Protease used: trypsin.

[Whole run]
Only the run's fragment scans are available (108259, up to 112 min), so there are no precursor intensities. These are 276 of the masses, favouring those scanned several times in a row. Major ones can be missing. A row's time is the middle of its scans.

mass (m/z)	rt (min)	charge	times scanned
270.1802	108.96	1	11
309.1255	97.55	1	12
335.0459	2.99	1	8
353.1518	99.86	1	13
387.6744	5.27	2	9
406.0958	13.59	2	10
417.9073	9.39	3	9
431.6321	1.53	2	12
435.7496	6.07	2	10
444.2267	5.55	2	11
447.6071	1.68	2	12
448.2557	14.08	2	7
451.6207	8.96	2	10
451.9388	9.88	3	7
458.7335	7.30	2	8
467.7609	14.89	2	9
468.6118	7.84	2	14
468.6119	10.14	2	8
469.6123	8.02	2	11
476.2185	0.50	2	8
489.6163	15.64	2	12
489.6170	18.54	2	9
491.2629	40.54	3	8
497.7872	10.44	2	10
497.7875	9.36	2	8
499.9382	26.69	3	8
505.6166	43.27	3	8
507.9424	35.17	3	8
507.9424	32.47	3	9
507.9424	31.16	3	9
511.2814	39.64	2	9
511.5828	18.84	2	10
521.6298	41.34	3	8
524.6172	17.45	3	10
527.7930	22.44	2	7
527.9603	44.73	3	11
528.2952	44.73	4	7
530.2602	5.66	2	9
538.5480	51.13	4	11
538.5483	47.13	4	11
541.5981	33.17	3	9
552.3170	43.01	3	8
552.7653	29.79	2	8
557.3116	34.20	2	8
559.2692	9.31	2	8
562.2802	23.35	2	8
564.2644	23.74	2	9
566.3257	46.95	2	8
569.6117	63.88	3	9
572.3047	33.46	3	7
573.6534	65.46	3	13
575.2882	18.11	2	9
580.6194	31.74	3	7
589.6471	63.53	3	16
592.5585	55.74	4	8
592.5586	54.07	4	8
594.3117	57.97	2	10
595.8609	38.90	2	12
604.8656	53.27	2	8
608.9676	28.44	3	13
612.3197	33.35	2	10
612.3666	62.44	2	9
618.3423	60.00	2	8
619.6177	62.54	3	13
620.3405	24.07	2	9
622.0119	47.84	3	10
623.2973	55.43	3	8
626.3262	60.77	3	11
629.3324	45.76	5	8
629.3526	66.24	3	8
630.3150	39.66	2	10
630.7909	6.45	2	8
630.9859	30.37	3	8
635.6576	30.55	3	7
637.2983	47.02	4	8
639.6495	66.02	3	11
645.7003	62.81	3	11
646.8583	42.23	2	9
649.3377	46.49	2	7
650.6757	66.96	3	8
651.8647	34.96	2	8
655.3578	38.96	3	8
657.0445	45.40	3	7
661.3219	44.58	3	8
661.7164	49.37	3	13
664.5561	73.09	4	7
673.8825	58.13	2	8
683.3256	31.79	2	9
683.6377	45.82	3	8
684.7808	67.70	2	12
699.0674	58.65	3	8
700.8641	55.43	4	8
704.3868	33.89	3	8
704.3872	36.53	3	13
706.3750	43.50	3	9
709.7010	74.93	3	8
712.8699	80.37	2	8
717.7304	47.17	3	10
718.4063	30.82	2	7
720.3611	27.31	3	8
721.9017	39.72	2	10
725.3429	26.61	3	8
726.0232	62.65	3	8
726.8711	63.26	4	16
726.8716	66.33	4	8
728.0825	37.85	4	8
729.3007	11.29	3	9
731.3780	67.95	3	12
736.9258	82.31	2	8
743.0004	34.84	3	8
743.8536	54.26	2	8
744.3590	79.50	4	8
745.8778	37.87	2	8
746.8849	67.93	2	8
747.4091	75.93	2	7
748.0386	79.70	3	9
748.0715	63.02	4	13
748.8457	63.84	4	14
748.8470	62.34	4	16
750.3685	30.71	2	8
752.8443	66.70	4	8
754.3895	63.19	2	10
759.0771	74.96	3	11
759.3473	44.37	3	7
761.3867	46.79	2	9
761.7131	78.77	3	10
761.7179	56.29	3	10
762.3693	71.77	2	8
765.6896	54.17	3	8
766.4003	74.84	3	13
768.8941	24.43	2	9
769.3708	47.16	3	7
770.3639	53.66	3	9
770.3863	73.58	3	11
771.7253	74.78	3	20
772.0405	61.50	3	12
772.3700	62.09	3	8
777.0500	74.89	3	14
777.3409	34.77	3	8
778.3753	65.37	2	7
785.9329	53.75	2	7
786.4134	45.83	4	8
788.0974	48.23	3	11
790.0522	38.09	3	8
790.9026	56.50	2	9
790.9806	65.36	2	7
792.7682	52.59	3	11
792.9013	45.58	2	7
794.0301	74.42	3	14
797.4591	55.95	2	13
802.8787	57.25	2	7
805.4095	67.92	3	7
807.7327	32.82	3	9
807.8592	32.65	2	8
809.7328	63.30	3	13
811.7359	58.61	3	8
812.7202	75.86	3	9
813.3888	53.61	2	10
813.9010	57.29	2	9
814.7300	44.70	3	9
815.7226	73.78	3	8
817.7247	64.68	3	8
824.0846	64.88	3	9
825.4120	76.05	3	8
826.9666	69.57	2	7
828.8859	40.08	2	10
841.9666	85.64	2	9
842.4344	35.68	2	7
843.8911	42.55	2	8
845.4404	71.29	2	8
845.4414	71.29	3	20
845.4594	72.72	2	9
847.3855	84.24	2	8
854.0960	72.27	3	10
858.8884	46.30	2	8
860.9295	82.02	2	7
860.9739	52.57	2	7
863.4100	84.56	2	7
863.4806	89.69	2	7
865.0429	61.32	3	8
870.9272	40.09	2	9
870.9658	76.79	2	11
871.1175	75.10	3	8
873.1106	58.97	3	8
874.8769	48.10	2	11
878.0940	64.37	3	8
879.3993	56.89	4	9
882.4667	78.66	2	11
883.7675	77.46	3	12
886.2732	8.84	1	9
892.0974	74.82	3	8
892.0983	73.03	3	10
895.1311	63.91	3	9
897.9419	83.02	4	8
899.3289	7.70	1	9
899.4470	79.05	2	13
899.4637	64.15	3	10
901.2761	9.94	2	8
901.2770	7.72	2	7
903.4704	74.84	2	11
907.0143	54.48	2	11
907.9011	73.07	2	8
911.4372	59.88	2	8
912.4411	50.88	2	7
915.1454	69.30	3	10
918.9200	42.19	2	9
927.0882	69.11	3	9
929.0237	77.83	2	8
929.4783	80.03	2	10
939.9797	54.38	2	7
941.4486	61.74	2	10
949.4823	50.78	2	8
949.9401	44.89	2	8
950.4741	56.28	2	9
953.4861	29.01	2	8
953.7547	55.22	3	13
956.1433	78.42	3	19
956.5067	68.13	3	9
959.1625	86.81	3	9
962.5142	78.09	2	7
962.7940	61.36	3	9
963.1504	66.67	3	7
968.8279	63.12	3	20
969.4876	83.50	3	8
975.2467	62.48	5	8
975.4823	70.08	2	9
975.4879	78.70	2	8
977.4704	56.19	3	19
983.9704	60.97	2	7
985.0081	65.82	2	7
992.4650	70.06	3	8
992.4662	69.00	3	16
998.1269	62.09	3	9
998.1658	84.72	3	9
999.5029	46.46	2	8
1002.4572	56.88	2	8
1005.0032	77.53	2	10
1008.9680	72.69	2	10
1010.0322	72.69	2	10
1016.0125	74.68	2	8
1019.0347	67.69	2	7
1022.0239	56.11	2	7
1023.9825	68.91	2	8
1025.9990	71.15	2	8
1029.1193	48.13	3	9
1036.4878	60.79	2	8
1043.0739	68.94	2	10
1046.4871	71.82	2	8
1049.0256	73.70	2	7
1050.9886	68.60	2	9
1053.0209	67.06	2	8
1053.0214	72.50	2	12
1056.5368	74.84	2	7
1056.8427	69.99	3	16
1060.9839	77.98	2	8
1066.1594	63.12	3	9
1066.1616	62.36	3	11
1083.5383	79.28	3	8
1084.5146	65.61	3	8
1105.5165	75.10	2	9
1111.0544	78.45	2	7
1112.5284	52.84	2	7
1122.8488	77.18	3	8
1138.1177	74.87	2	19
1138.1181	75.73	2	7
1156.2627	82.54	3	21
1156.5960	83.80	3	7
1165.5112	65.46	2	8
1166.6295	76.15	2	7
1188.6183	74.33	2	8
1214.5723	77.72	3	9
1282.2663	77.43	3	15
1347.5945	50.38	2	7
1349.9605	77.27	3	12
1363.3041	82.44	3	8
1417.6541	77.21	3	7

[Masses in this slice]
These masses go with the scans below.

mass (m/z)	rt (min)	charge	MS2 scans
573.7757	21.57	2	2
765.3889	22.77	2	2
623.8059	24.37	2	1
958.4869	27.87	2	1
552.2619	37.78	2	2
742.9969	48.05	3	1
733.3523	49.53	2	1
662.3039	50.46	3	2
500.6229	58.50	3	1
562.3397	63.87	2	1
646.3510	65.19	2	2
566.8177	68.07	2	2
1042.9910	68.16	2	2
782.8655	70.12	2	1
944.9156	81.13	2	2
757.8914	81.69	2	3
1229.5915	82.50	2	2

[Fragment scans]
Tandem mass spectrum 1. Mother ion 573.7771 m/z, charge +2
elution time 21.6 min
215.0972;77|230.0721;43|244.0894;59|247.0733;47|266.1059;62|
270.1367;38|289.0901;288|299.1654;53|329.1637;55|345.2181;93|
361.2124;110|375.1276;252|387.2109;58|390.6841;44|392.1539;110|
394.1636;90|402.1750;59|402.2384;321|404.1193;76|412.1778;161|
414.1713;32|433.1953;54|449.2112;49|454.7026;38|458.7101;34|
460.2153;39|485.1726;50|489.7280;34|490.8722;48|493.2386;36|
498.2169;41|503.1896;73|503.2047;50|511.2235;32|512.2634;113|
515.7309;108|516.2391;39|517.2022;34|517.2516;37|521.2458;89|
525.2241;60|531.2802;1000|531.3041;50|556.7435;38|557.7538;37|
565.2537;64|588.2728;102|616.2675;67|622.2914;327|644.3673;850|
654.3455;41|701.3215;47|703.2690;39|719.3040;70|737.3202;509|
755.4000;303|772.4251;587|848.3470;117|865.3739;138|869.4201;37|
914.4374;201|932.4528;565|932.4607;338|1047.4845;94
Proposed peptide: VDC[Carbamidomethyl]QIEGLGR
ID confidence: 0.99
Matched peaks: 345.2181: y3; 402.2384: y4; 531.2802: y5; 644.3673: y6; 772.4251: y7; 932.4607: y8; 1047.4845: y9; 215.0972: b2; 375.1276: b3; 503.1896: b4; 616.2675: b5; 755.4000: y7-NH3; 914.4374: y8-H2O; 515.7309: y9-NH3++; 485.1726: b4-H2O; 588.2728: a5; 565.2537: p-NH3++; 402.1750: C[Carbamidomethyl]QI internal; 404.1193: DC[Carbamidomethyl]Q internal; 517.2022: DC[Carbamidomethyl]QI internal

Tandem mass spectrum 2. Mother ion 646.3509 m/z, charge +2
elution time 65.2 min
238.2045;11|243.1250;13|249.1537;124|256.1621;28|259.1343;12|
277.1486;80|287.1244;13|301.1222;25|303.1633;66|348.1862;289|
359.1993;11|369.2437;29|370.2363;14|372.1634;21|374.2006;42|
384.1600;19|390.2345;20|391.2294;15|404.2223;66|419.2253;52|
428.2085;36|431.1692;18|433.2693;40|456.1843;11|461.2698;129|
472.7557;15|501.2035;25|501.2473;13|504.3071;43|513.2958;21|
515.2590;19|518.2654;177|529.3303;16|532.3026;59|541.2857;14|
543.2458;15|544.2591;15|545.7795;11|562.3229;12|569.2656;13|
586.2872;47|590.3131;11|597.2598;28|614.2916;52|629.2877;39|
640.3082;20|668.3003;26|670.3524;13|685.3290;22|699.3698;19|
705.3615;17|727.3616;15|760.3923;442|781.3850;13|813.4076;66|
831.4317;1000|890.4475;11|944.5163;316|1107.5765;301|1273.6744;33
Proposed peptide: ALYIALENWAK
ID confidence: 0.99
Matched peaks: 404.2223: y3; 518.2654: y4; 760.3923: y6; 831.4317: y7; 944.5163: y8; 472.7557: y8++; 1107.5765: y9; 348.1862: b3; 461.2698: b4; 532.3026: b5; 501.2473: y4-NH3; 629.2877: y5-H2O; 813.4076: y7-H2O; 545.7795: y9-NH3++; 277.1486: LY internal; 372.1634: NWA internal; 390.2345: LYI internal; 428.2085: ALEN internal; 501.2035: ENWA internal; 543.2458: LENW internal

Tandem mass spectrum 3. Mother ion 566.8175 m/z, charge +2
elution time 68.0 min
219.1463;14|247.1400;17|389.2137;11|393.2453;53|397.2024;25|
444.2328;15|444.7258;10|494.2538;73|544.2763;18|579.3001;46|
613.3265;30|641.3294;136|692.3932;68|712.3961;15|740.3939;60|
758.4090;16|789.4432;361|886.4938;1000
Proposed peptide: VFPPIADFVK
ID confidence: 0.90
Matched peaks: 393.2453: y3; 579.3001: y5; 692.3932: y6; 789.4432: y7; 886.4938: y8; 247.1400: b2; 740.3939: b7; 219.1463: a2; 712.3961: a7; 397.2024: PIAD internal; 494.2538: PPIAD internal

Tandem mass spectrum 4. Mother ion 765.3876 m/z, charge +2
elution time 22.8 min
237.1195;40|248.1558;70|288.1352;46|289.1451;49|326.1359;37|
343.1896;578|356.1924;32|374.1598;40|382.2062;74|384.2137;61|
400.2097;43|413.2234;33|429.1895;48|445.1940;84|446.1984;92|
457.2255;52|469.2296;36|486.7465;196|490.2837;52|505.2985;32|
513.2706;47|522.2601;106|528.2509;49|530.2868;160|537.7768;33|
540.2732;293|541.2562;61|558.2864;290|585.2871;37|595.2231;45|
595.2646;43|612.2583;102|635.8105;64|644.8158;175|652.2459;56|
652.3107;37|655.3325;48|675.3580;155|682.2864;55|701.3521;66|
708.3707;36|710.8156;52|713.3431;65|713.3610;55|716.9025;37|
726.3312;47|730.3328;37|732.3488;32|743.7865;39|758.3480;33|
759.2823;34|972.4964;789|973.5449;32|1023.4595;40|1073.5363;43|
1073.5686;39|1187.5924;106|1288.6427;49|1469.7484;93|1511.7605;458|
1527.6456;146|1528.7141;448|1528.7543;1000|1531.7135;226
Proposed peptide: GALTGGTPAENAEITK
ID confidence: 0.99
Matched peaks: 248.1558: y2; 490.2837: y4; 675.3580: y6; 972.4964: y9; 486.7465: y9++; 1073.5363: y10; 1187.5924: y12; 1288.6427: y13; 644.8158: y13++; 701.3521: y14++; 343.1896: b4; 400.2097: b5; 558.2864: b7; 655.3325: b8; 585.2871: y12-H2O++; 635.8105: y13-H2O++; 382.2062: b5-H2O; 540.2732: b7-H2O; 708.3707: b9-H2O; 1023.4595: b12-NH3; 530.2868: a7; 612.2583: PAENAE internal

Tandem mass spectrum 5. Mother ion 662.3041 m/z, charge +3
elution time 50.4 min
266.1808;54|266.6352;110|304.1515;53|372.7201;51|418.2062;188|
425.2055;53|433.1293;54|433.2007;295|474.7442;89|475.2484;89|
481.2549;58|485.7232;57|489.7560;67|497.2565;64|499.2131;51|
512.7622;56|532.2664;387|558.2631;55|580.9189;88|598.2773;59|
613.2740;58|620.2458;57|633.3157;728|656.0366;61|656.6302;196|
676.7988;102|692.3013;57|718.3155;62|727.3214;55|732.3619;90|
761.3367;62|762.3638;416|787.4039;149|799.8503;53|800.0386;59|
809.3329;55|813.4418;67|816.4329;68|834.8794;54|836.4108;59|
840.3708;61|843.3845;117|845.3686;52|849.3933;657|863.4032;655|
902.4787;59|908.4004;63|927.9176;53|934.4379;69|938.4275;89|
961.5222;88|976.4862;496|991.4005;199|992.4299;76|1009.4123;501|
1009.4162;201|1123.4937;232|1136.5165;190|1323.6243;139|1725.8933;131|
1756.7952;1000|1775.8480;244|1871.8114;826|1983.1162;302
Proposed peptide: IDAFREMIC[Carbamidomethyl]SETVEER
ID confidence: 0.99
Matched peaks: 433.2007: y3; 532.2664: y4; 266.6352: y4++; 633.3157: y5; 762.3638: y6; 849.3933: y7; 1009.4162: y8; 843.3845: y13++; 1756.7952: y14; 1871.8114: y15; 732.3619: b6; 863.4032: b7; 976.4862: b8; 1136.5165: b9; 676.7988: b11++; 727.3214: b12++; 991.4005: y8-H2O; 761.3367: y12-NH3++; 718.3155: b12-H2O++; 656.6302: p-NH3+++

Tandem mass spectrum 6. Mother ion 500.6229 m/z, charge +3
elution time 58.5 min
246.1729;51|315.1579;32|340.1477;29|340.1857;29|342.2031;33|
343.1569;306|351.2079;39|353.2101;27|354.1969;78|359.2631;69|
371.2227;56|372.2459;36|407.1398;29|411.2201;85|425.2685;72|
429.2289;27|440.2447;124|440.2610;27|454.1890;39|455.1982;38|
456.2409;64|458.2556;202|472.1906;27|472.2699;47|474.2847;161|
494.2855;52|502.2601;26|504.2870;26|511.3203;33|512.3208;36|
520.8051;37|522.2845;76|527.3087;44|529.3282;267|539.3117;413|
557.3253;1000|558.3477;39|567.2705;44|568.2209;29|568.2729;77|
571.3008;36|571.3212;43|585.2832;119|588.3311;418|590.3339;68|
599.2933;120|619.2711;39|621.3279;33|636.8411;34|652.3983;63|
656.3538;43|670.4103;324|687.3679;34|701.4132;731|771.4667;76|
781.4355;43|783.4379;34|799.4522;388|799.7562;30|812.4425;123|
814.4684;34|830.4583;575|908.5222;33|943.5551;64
Proposed peptide: KELSVLELNDLVK
ID confidence: 0.99
Matched peaks: 359.2631: y3; 474.2847: y4; 588.3311: y5; 701.4132: y6; 351.2079: y6++; 830.4583: y7; 943.5551: y8; 472.2699: y8++; 371.2227: b3; 458.2556: b4; 557.3253: b5; 670.4103: b6; 799.4522: b7; 571.3008: b10++; 342.2031: y6-H2O++; 812.4425: y7-H2O; 353.2101: b3-H2O; 354.1969: b3-NH3; 440.2447: b4-H2O; 539.3117: b5-H2O; 652.3983: b6-H2O; 781.4355: b7-H2O; 529.3282: a5; 343.1569: LND internal; 429.2289: ELSV internal; 456.2409: LNDL internal

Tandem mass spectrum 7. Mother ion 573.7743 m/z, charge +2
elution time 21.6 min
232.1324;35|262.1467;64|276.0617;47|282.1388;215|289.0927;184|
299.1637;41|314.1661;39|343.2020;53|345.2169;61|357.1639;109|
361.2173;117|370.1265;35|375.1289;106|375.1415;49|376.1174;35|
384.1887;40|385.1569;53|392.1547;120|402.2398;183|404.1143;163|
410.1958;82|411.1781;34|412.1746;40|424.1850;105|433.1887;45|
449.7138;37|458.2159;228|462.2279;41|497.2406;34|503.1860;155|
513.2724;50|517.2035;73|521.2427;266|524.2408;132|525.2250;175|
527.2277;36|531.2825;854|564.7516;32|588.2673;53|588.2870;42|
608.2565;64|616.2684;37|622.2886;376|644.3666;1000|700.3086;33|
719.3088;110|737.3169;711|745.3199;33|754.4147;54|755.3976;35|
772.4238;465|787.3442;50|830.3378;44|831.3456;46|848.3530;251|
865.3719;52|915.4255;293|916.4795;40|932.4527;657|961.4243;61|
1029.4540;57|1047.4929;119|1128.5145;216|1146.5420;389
Same precursor as scan 1 and at about the same time. Shared peaks include that scan's b4, b5, y3, y4, y5, y6, y7 and y8.
Proposed peptide: VDC[Carbamidomethyl]QIEGLGR
ID confidence: 0.99
Matched peaks: 345.2169: y3; 402.2398: y4; 531.2825: y5; 644.3666: y6; 772.4238: y7; 932.4527: y8; 524.2408: y9++; 375.1289: b3; 503.1860: b4; 616.2684: b5; 513.2724: y5-H2O; 754.4147: y7-H2O; 755.3976: y7-NH3; 458.2159: y8-NH3++; 1146.5420: p; 276.0617: DC[Carbamidomethyl] internal; 289.0927: C[Carbamidomethyl]Q internal; 517.2035: DC[Carbamidomethyl]QI internal

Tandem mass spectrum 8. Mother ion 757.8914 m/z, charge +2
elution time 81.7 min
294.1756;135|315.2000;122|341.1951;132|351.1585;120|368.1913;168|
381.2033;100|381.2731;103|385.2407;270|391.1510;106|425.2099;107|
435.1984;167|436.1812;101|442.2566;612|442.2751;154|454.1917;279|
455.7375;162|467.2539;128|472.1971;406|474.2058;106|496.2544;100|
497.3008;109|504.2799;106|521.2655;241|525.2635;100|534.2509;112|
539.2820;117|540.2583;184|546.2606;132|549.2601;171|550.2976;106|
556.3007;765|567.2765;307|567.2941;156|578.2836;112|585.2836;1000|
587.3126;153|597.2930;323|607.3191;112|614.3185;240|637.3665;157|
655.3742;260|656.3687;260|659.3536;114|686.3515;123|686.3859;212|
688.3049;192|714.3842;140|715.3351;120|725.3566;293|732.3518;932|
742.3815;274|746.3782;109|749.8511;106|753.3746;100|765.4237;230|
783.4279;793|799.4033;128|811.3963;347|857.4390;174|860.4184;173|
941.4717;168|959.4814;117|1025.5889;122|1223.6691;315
Proposed peptide: not identified

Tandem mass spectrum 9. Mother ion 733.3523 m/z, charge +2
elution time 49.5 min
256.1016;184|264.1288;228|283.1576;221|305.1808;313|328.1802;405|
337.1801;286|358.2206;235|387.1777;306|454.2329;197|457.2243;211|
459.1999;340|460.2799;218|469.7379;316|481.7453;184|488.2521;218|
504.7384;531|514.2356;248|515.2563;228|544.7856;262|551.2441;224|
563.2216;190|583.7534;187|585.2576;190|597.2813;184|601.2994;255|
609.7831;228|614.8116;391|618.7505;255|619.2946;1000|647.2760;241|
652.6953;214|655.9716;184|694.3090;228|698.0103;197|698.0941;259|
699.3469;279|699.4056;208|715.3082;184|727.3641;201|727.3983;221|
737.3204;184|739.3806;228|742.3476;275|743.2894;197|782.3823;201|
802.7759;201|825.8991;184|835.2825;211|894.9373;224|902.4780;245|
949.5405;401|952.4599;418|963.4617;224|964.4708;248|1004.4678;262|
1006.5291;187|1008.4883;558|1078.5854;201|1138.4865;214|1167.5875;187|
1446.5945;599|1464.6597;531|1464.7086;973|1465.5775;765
Proposed peptide: unknown

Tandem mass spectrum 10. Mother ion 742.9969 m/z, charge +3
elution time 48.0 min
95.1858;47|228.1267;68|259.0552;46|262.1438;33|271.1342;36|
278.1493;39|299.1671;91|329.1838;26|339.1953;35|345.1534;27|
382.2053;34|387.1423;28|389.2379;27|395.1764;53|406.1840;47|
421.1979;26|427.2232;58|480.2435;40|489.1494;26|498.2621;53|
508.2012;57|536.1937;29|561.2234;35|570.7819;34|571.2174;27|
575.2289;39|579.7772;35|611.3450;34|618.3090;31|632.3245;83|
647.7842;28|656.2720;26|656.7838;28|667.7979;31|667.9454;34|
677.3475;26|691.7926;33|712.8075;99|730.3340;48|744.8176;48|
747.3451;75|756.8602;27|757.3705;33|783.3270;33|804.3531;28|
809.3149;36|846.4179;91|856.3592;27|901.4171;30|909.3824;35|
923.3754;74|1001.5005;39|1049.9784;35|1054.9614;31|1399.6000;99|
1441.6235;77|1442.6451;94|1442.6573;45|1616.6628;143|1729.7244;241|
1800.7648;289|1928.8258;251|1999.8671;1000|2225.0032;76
Proposed peptide: [Carbamidomethyl]-AVAQAITDEAC[Carbamidomethyl]KEAGFDDMK
ID confidence: 0.40
Matched peaks: 278.1493: y2; 508.2012: y4; 783.3270: y7; 1616.6628: y14; 1729.7244: y15; 1800.7648: y16; 1928.8258: y17; 1999.8671: y18; 1049.9784: y19++; 299.1671: b3; 427.2232: b4; 498.2621: b5; 611.3450: b6; 691.7926: y12-H2O++; 856.3592: y15-H2O++; 480.2435: b5-H2O; 909.3824: b17-NH3++

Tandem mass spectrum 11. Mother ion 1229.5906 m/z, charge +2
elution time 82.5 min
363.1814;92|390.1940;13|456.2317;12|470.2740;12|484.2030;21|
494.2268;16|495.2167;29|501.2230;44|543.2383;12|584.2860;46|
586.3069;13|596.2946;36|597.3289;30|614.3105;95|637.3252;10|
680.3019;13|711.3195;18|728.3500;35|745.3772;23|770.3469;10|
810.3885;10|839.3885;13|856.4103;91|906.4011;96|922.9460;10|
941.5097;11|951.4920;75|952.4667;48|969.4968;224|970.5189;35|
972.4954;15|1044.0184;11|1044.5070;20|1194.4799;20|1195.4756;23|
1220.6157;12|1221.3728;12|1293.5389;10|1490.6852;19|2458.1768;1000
Proposed peptide: DSGLQINQLPVVGC[Carbamidomethyl]APEWMSEK
ID confidence: 0.99
Matched peaks: 363.1814: y3; 494.2268: y4; 680.3019: y5; 906.4011: y7; 1194.4799: y10; 1293.5389: y11; 922.9460: y16++; 501.2230: b5; 614.3105: b6; 728.3500: b7; 856.4103: b8; 969.4968: b9; 484.2030: b5-NH3; 596.2946: b6-H2O; 711.3195: b7-NH3; 839.3885: b8-NH3; 951.4920: b9-H2O; 952.4667: b9-NH3; 584.2860: PVVGC[Carbamidomethyl]A internal; 1195.4756: y10 iso1

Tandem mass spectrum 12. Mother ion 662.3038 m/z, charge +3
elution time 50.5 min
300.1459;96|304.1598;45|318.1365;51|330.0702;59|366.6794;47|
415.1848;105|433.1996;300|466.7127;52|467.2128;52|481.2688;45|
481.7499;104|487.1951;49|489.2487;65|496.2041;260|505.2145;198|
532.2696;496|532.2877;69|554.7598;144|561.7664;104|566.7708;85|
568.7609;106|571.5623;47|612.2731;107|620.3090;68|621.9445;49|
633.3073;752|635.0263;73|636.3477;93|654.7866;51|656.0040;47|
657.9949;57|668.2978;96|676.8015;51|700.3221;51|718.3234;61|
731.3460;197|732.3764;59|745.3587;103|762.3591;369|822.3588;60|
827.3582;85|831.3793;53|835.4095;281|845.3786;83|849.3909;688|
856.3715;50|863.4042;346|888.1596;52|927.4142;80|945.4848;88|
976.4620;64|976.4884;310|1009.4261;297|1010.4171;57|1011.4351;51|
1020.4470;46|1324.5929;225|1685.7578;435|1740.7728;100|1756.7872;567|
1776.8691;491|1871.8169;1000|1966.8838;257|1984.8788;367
The same precursor as scan 5 and at about the same time. The peaks in common include scan 5's b11++, y3, y4, y6, y7, y8, y14 and y15.
Proposed peptide: IDAFREMIC[Carbamidomethyl]SETVEER
ID confidence: 0.99
Matched peaks: 304.1598: y2; 433.1996: y3; 532.2696: y4; 762.3591: y6; 849.3909: y7; 1009.4261: y8; 505.2145: y8++; 1685.7578: y13; 1756.7872: y14; 1871.8169: y15; 863.4042: b7; 976.4884: b8; 568.7609: b9++; 612.2731: b10++; 676.8015: b11++; 831.3793: y7-H2O; 496.2041: y8-H2O++; 927.4142: y15-H2O++; 718.3234: b12-H2O++; 835.4095: a7

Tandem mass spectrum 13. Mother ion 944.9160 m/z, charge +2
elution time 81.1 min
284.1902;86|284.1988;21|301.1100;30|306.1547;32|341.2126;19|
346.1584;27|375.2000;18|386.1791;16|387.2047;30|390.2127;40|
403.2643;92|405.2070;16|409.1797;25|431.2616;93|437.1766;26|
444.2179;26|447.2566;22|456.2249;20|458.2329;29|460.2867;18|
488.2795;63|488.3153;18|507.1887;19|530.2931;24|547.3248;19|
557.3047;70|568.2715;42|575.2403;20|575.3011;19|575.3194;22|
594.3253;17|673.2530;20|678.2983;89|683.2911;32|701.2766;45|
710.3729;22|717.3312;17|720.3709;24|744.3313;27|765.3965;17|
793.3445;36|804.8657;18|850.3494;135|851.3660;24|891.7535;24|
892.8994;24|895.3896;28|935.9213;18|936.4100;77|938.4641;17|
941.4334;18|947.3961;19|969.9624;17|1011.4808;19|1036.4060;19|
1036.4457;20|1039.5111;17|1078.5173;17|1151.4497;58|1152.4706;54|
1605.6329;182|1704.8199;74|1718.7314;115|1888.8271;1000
Proposed peptide: VALFGSYDWGDGEWMR
ID confidence: 0.99
Matched peaks: 306.1547: y2; 678.2983: y5; 793.3445: y6; 850.3494: y7; 1036.4457: y8; 1151.4497: y9; 701.2766: y11++; 1605.6329: y13; 1718.7314: y14; 895.3896: y15++; 284.1988: b3; 431.2616: b4; 488.2795: b5; 575.3194: b6; 851.3660: y14-NH3++; 557.3047: b6-H2O; 720.3709: b7-H2O; 1078.5173: b10-H2O; 460.2867: a5; 547.3248: a6; 935.9213: p-H2O++; 936.4100: p-NH3++; 1888.8271: p

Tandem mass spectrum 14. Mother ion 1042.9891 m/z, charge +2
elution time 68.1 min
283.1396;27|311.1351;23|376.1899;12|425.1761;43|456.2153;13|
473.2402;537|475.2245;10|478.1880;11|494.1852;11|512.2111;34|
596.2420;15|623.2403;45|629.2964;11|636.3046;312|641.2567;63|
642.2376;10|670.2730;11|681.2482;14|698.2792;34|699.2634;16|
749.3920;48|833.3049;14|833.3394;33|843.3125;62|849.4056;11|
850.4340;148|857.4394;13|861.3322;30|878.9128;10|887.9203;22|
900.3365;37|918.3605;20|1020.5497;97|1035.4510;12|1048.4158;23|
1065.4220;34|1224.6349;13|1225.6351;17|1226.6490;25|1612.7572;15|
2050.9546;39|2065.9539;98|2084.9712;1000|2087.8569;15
Proposed peptide: unknown

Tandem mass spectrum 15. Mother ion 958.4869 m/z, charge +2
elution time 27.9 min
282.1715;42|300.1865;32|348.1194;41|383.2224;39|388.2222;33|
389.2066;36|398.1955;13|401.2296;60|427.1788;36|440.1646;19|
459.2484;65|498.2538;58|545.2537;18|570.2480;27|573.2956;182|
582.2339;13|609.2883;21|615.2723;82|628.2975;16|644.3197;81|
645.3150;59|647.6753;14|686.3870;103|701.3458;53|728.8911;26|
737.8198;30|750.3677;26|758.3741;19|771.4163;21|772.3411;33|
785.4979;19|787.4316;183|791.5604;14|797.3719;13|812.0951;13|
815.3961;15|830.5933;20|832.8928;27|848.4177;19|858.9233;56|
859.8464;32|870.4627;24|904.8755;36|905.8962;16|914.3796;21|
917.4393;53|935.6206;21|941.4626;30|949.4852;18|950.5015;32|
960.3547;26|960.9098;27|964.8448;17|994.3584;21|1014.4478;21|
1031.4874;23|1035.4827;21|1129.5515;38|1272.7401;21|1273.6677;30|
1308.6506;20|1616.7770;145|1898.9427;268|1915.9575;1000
Proposed peptide: VTVTNEGNTNVTLNAPSGK
ID confidence: 0.99
Matched peaks: 388.2222: y4; 459.2484: y5; 573.2956: y6; 686.3870: y7; 787.4316: y8; 758.3741: y15++; 1616.7770: y16; 300.1865: b3; 644.3197: b6; 701.3458: b7; 815.3961: b8; 1129.5515: b11; 383.2224: b4-H2O; 498.2538: b5-NH3; 797.3719: b8-H2O; 949.4852: p-H2O++

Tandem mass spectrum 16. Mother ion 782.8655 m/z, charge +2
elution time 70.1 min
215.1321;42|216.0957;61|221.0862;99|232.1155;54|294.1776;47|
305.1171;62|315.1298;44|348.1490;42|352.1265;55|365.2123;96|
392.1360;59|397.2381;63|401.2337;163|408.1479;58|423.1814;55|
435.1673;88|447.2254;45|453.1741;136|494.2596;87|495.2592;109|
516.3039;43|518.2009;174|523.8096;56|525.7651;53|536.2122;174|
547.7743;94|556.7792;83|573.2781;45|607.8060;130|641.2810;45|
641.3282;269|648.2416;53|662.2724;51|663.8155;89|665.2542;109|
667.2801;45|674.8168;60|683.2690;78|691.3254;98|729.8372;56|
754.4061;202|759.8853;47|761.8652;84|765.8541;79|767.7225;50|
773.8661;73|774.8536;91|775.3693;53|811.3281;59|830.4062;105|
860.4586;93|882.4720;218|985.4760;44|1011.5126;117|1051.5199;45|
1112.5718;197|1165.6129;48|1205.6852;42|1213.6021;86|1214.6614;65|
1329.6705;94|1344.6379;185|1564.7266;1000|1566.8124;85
Proposed peptide: YGMTTEQIFEAFK
ID confidence: 0.99
Matched peaks: 294.1776: y2; 365.2123: y3; 494.2596: y4; 641.3282: y5; 754.4061: y6; 882.4720: y7; 1011.5126: y8; 1112.5718: y9; 556.7792: y9++; 1213.6021: y10; 1344.6379: y11; 352.1265: b3; 453.1741: b4; 683.2690: b6; 811.3281: b7; 547.7743: y9-H2O++; 663.8155: y11-H2O++; 435.1673: b4-H2O; 536.2122: b5-H2O; 665.2542: b6-H2O; 773.8661: p-H2O++; 1564.7266: p

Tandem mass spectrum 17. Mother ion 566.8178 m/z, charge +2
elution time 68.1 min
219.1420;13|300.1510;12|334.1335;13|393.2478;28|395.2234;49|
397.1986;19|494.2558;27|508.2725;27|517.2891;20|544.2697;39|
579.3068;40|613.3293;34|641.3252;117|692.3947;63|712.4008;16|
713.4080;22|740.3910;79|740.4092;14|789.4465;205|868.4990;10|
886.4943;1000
The same precursor as scan 3 and at about the same time. Shared peaks include that scan's b7, y3, y5, y6, y7 and y8.
Proposed peptide: VFPPIADFVK
ID confidence: 0.99
Matched peaks: 393.2478: y3; 508.2725: y4; 579.3068: y5; 692.3947: y6; 789.4465: y7; 395.2234: y7++; 886.4943: y8; 517.2891: y9++; 740.3910: b7; 868.4990: y8-H2O; 712.4008: a7; 300.1510: IAD internal; 494.2558: PPIAD internal; 544.2697: PIADF internal; 641.3252: PPIADF internal

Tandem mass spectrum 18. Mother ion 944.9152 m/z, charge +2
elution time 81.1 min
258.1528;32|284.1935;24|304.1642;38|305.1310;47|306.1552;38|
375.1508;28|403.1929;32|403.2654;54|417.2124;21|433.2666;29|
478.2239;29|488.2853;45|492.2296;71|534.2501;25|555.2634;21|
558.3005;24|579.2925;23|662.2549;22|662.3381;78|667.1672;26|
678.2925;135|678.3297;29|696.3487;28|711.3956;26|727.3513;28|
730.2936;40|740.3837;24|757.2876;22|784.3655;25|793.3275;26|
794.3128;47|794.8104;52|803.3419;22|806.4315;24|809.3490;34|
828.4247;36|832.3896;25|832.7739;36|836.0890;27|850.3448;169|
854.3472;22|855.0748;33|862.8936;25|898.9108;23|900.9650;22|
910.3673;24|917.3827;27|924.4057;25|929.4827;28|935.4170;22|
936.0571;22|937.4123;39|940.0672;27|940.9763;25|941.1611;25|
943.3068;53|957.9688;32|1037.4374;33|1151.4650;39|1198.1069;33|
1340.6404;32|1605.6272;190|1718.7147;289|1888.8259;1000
The same precursor as scan 13 and at about the same time. Recurring here: that scan's b5, y2, y5, y6, y7, y9, y13 and y14.
Proposed peptide: VALFGSYDWGDGEWMR
ID confidence: 0.99
Matched peaks: 306.1552: y2; 492.2296: y3; 678.2925: y5; 793.3275: y6; 850.3448: y7; 1151.4650: y9; 1605.6272: y13; 1718.7147: y14; 284.1935: b3; 488.2853: b5; 794.3128: y13-H2O++; 794.8104: y13-NH3++; 1888.8259: p

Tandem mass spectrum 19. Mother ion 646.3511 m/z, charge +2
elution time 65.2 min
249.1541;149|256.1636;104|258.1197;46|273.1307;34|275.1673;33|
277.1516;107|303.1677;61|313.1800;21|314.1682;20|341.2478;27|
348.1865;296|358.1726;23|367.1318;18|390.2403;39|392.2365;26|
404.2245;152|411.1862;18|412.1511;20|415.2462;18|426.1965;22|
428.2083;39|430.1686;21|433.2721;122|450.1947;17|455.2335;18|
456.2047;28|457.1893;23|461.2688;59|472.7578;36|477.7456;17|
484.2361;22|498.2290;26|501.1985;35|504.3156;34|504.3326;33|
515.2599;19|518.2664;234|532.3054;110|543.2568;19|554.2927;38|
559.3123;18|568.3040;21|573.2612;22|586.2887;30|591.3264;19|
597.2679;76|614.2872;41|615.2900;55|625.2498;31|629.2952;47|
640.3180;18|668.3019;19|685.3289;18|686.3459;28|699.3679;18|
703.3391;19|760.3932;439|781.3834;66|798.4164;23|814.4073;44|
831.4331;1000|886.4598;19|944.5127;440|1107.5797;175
The same precursor as scan 2 and at about the same time. Shared peaks include scan 2's b5, y3, y4, y6, y7, y8, y8++ and y9.
Proposed peptide: ALYIALENWAK
ID confidence: 0.99
Matched peaks: 404.2245: y3; 518.2664: y4; 760.3932: y6; 831.4331: y7; 944.5127: y8; 472.7578: y8++; 1107.5797: y9; 554.2927: y9++; 348.1865: b3; 461.2688: b4; 532.3054: b5; 629.2952: y5-H2O; 814.4073: y7-NH3; 504.3156: a5; 258.1197: WA internal; 277.1516: LY internal; 314.1682: ALE internal; 428.2083: ALEN internal; 430.1686: ENW internal

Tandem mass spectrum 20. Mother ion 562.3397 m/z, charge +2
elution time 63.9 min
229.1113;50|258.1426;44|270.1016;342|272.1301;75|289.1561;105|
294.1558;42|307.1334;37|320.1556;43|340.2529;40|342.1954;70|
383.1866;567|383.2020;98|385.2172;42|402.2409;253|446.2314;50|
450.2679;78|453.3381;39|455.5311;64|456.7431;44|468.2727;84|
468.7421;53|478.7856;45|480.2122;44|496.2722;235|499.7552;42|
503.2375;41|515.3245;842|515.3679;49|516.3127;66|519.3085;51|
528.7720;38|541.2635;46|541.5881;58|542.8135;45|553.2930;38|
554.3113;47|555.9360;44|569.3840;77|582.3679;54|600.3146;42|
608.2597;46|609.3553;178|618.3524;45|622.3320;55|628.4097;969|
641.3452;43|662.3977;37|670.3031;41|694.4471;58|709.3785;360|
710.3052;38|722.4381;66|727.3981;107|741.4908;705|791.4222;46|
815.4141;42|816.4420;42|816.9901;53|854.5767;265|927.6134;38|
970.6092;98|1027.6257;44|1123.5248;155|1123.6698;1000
Proposed peptide: PGDIIILLGGR
ID confidence: 0.99
Matched peaks: 289.1561: y3; 402.2409: y4; 515.3245: y5; 628.4097: y6; 741.4908: y7; 854.5767: y8; 383.1866: b4; 496.2722: b5; 609.3553: b6; 722.4381: b7; 272.1301: y3-NH3; 385.2172: y4-NH3; 694.4471: a7; 1123.6698: p; 453.3381: IIIL internal

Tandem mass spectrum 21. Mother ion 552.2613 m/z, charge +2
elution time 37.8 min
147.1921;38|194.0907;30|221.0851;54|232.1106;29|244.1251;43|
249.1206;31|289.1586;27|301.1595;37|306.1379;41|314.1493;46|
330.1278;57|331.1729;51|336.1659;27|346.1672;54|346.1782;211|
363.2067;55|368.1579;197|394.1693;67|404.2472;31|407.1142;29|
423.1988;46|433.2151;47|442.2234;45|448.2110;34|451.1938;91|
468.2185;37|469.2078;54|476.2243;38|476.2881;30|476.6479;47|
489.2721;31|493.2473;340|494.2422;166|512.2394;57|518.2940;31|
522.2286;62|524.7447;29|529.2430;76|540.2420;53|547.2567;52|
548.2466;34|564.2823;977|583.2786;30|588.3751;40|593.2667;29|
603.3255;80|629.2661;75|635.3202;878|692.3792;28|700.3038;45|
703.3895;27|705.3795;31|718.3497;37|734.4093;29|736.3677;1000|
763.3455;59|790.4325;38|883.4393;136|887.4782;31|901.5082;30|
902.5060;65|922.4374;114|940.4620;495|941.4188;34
Proposed peptide: YGFTAAFGGGR
ID confidence: 0.99
Matched peaks: 289.1586: y3; 346.1782: y4; 493.2473: y5; 564.2823: y6; 635.3202: y7; 736.3677: y8; 883.4393: y9; 442.2234: y9++; 940.4620: y10; 368.1579: b3; 469.2078: b4; 540.2420: b5; 476.2243: y5-NH3; 547.2567: y6-NH3; 718.3497: y8-H2O; 433.2151: y9-H2O++; 922.4374: y10-H2O; 451.1938: b4-H2O; 522.2286: b5-H2O; 593.2667: b6-H2O; 244.1251: TAA internal; 249.1206: FT internal

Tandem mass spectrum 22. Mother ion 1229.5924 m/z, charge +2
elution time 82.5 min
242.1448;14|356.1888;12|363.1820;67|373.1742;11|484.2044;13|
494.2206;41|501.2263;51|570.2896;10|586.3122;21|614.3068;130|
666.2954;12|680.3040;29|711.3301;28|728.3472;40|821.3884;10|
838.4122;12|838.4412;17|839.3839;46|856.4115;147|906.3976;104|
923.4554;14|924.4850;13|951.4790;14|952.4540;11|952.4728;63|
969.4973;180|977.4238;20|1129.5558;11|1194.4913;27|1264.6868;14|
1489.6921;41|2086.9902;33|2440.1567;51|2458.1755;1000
Same precursor as scan 11 and at about the same time. Recurring here: that scan's b7, b8, b9, y3, y4, y5, y7 and y10.
Proposed peptide: DSGLQINQLPVVGC[Carbamidomethyl]APEWMSEK
ID confidence: 0.99
Matched peaks: 363.1820: y3; 494.2206: y4; 680.3040: y5; 906.3976: y7; 977.4238: y8; 1194.4913: y10; 1489.6921: y13; 373.1742: b4; 501.2263: b5; 614.3068: b6; 728.3472: b7; 856.4115: b8; 969.4973: b9; 1264.6868: b12; 484.2044: b5-NH3; 711.3301: b7-NH3; 838.4122: b8-H2O; 839.3839: b8-NH3; 951.4790: b9-H2O; 952.4728: b9-NH3; 586.3122: a6; 2458.1755: p; 356.1888: QIN internal

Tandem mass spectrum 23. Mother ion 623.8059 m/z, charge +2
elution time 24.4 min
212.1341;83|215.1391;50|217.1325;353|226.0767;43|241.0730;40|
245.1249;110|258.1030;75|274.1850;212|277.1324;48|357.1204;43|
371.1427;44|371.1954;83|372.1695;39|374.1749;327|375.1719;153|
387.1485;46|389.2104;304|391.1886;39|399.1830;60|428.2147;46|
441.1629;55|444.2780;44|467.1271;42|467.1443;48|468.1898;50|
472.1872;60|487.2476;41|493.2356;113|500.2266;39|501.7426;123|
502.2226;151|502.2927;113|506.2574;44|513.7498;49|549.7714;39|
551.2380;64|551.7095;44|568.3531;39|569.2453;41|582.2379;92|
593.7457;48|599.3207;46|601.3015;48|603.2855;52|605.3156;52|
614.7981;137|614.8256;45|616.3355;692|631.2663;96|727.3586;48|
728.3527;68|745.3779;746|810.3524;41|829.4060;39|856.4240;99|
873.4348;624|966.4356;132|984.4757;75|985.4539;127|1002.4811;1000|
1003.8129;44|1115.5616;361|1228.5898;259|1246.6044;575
Proposed peptide: MIEQENLDVR
ID confidence: 0.99
Matched peaks: 274.1850: y2; 389.2104: y3; 502.2927: y4; 616.3355: y5; 745.3779: y6; 873.4348: y7; 1002.4811: y8; 501.7426: y8++; 1115.5616: y9; 374.1749: b3; 502.2226: b4; 631.2663: b5; 371.1954: y3-H2O; 727.3586: y6-H2O; 728.3527: y6-NH3; 428.2147: y7-H2O++; 984.4757: y8-H2O; 985.4539: y8-NH3; 549.7714: y9-NH3++; 217.1325: a2; 614.7981: p-H2O++; 1246.6044: p; 387.1485: EQE internal

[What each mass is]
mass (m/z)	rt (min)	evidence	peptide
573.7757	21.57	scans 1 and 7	VDC[Carbamidomethyl]QIEGLGR
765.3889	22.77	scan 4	GALTGGTPAENAEITK
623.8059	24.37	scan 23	MIEQENLDVR
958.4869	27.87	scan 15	VTVTNEGNTNVTLNAPSGK
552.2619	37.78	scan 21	YGFTAAFGGGR
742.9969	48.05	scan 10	[Carbamidomethyl]-AVAQAITDEAC[Carbamidomethyl]KEAGFDDMK (only a guess)
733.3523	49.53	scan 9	unassigned
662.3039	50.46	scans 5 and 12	IDAFREMIC[Carbamidomethyl]SETVEER
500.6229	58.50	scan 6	KELSVLELNDLVK
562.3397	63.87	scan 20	PGDIIILLGGR
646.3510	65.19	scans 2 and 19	ALYIALENWAK
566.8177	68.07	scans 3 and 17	VFPPIADFVK
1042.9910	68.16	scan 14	unassigned
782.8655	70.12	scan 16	YGMTTEQIFEAFK
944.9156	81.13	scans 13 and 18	VALFGSYDWGDGEWMR
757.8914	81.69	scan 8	unassigned
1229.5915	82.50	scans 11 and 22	DSGLQINQLPVVGC[Carbamidomethyl]APEWMSEK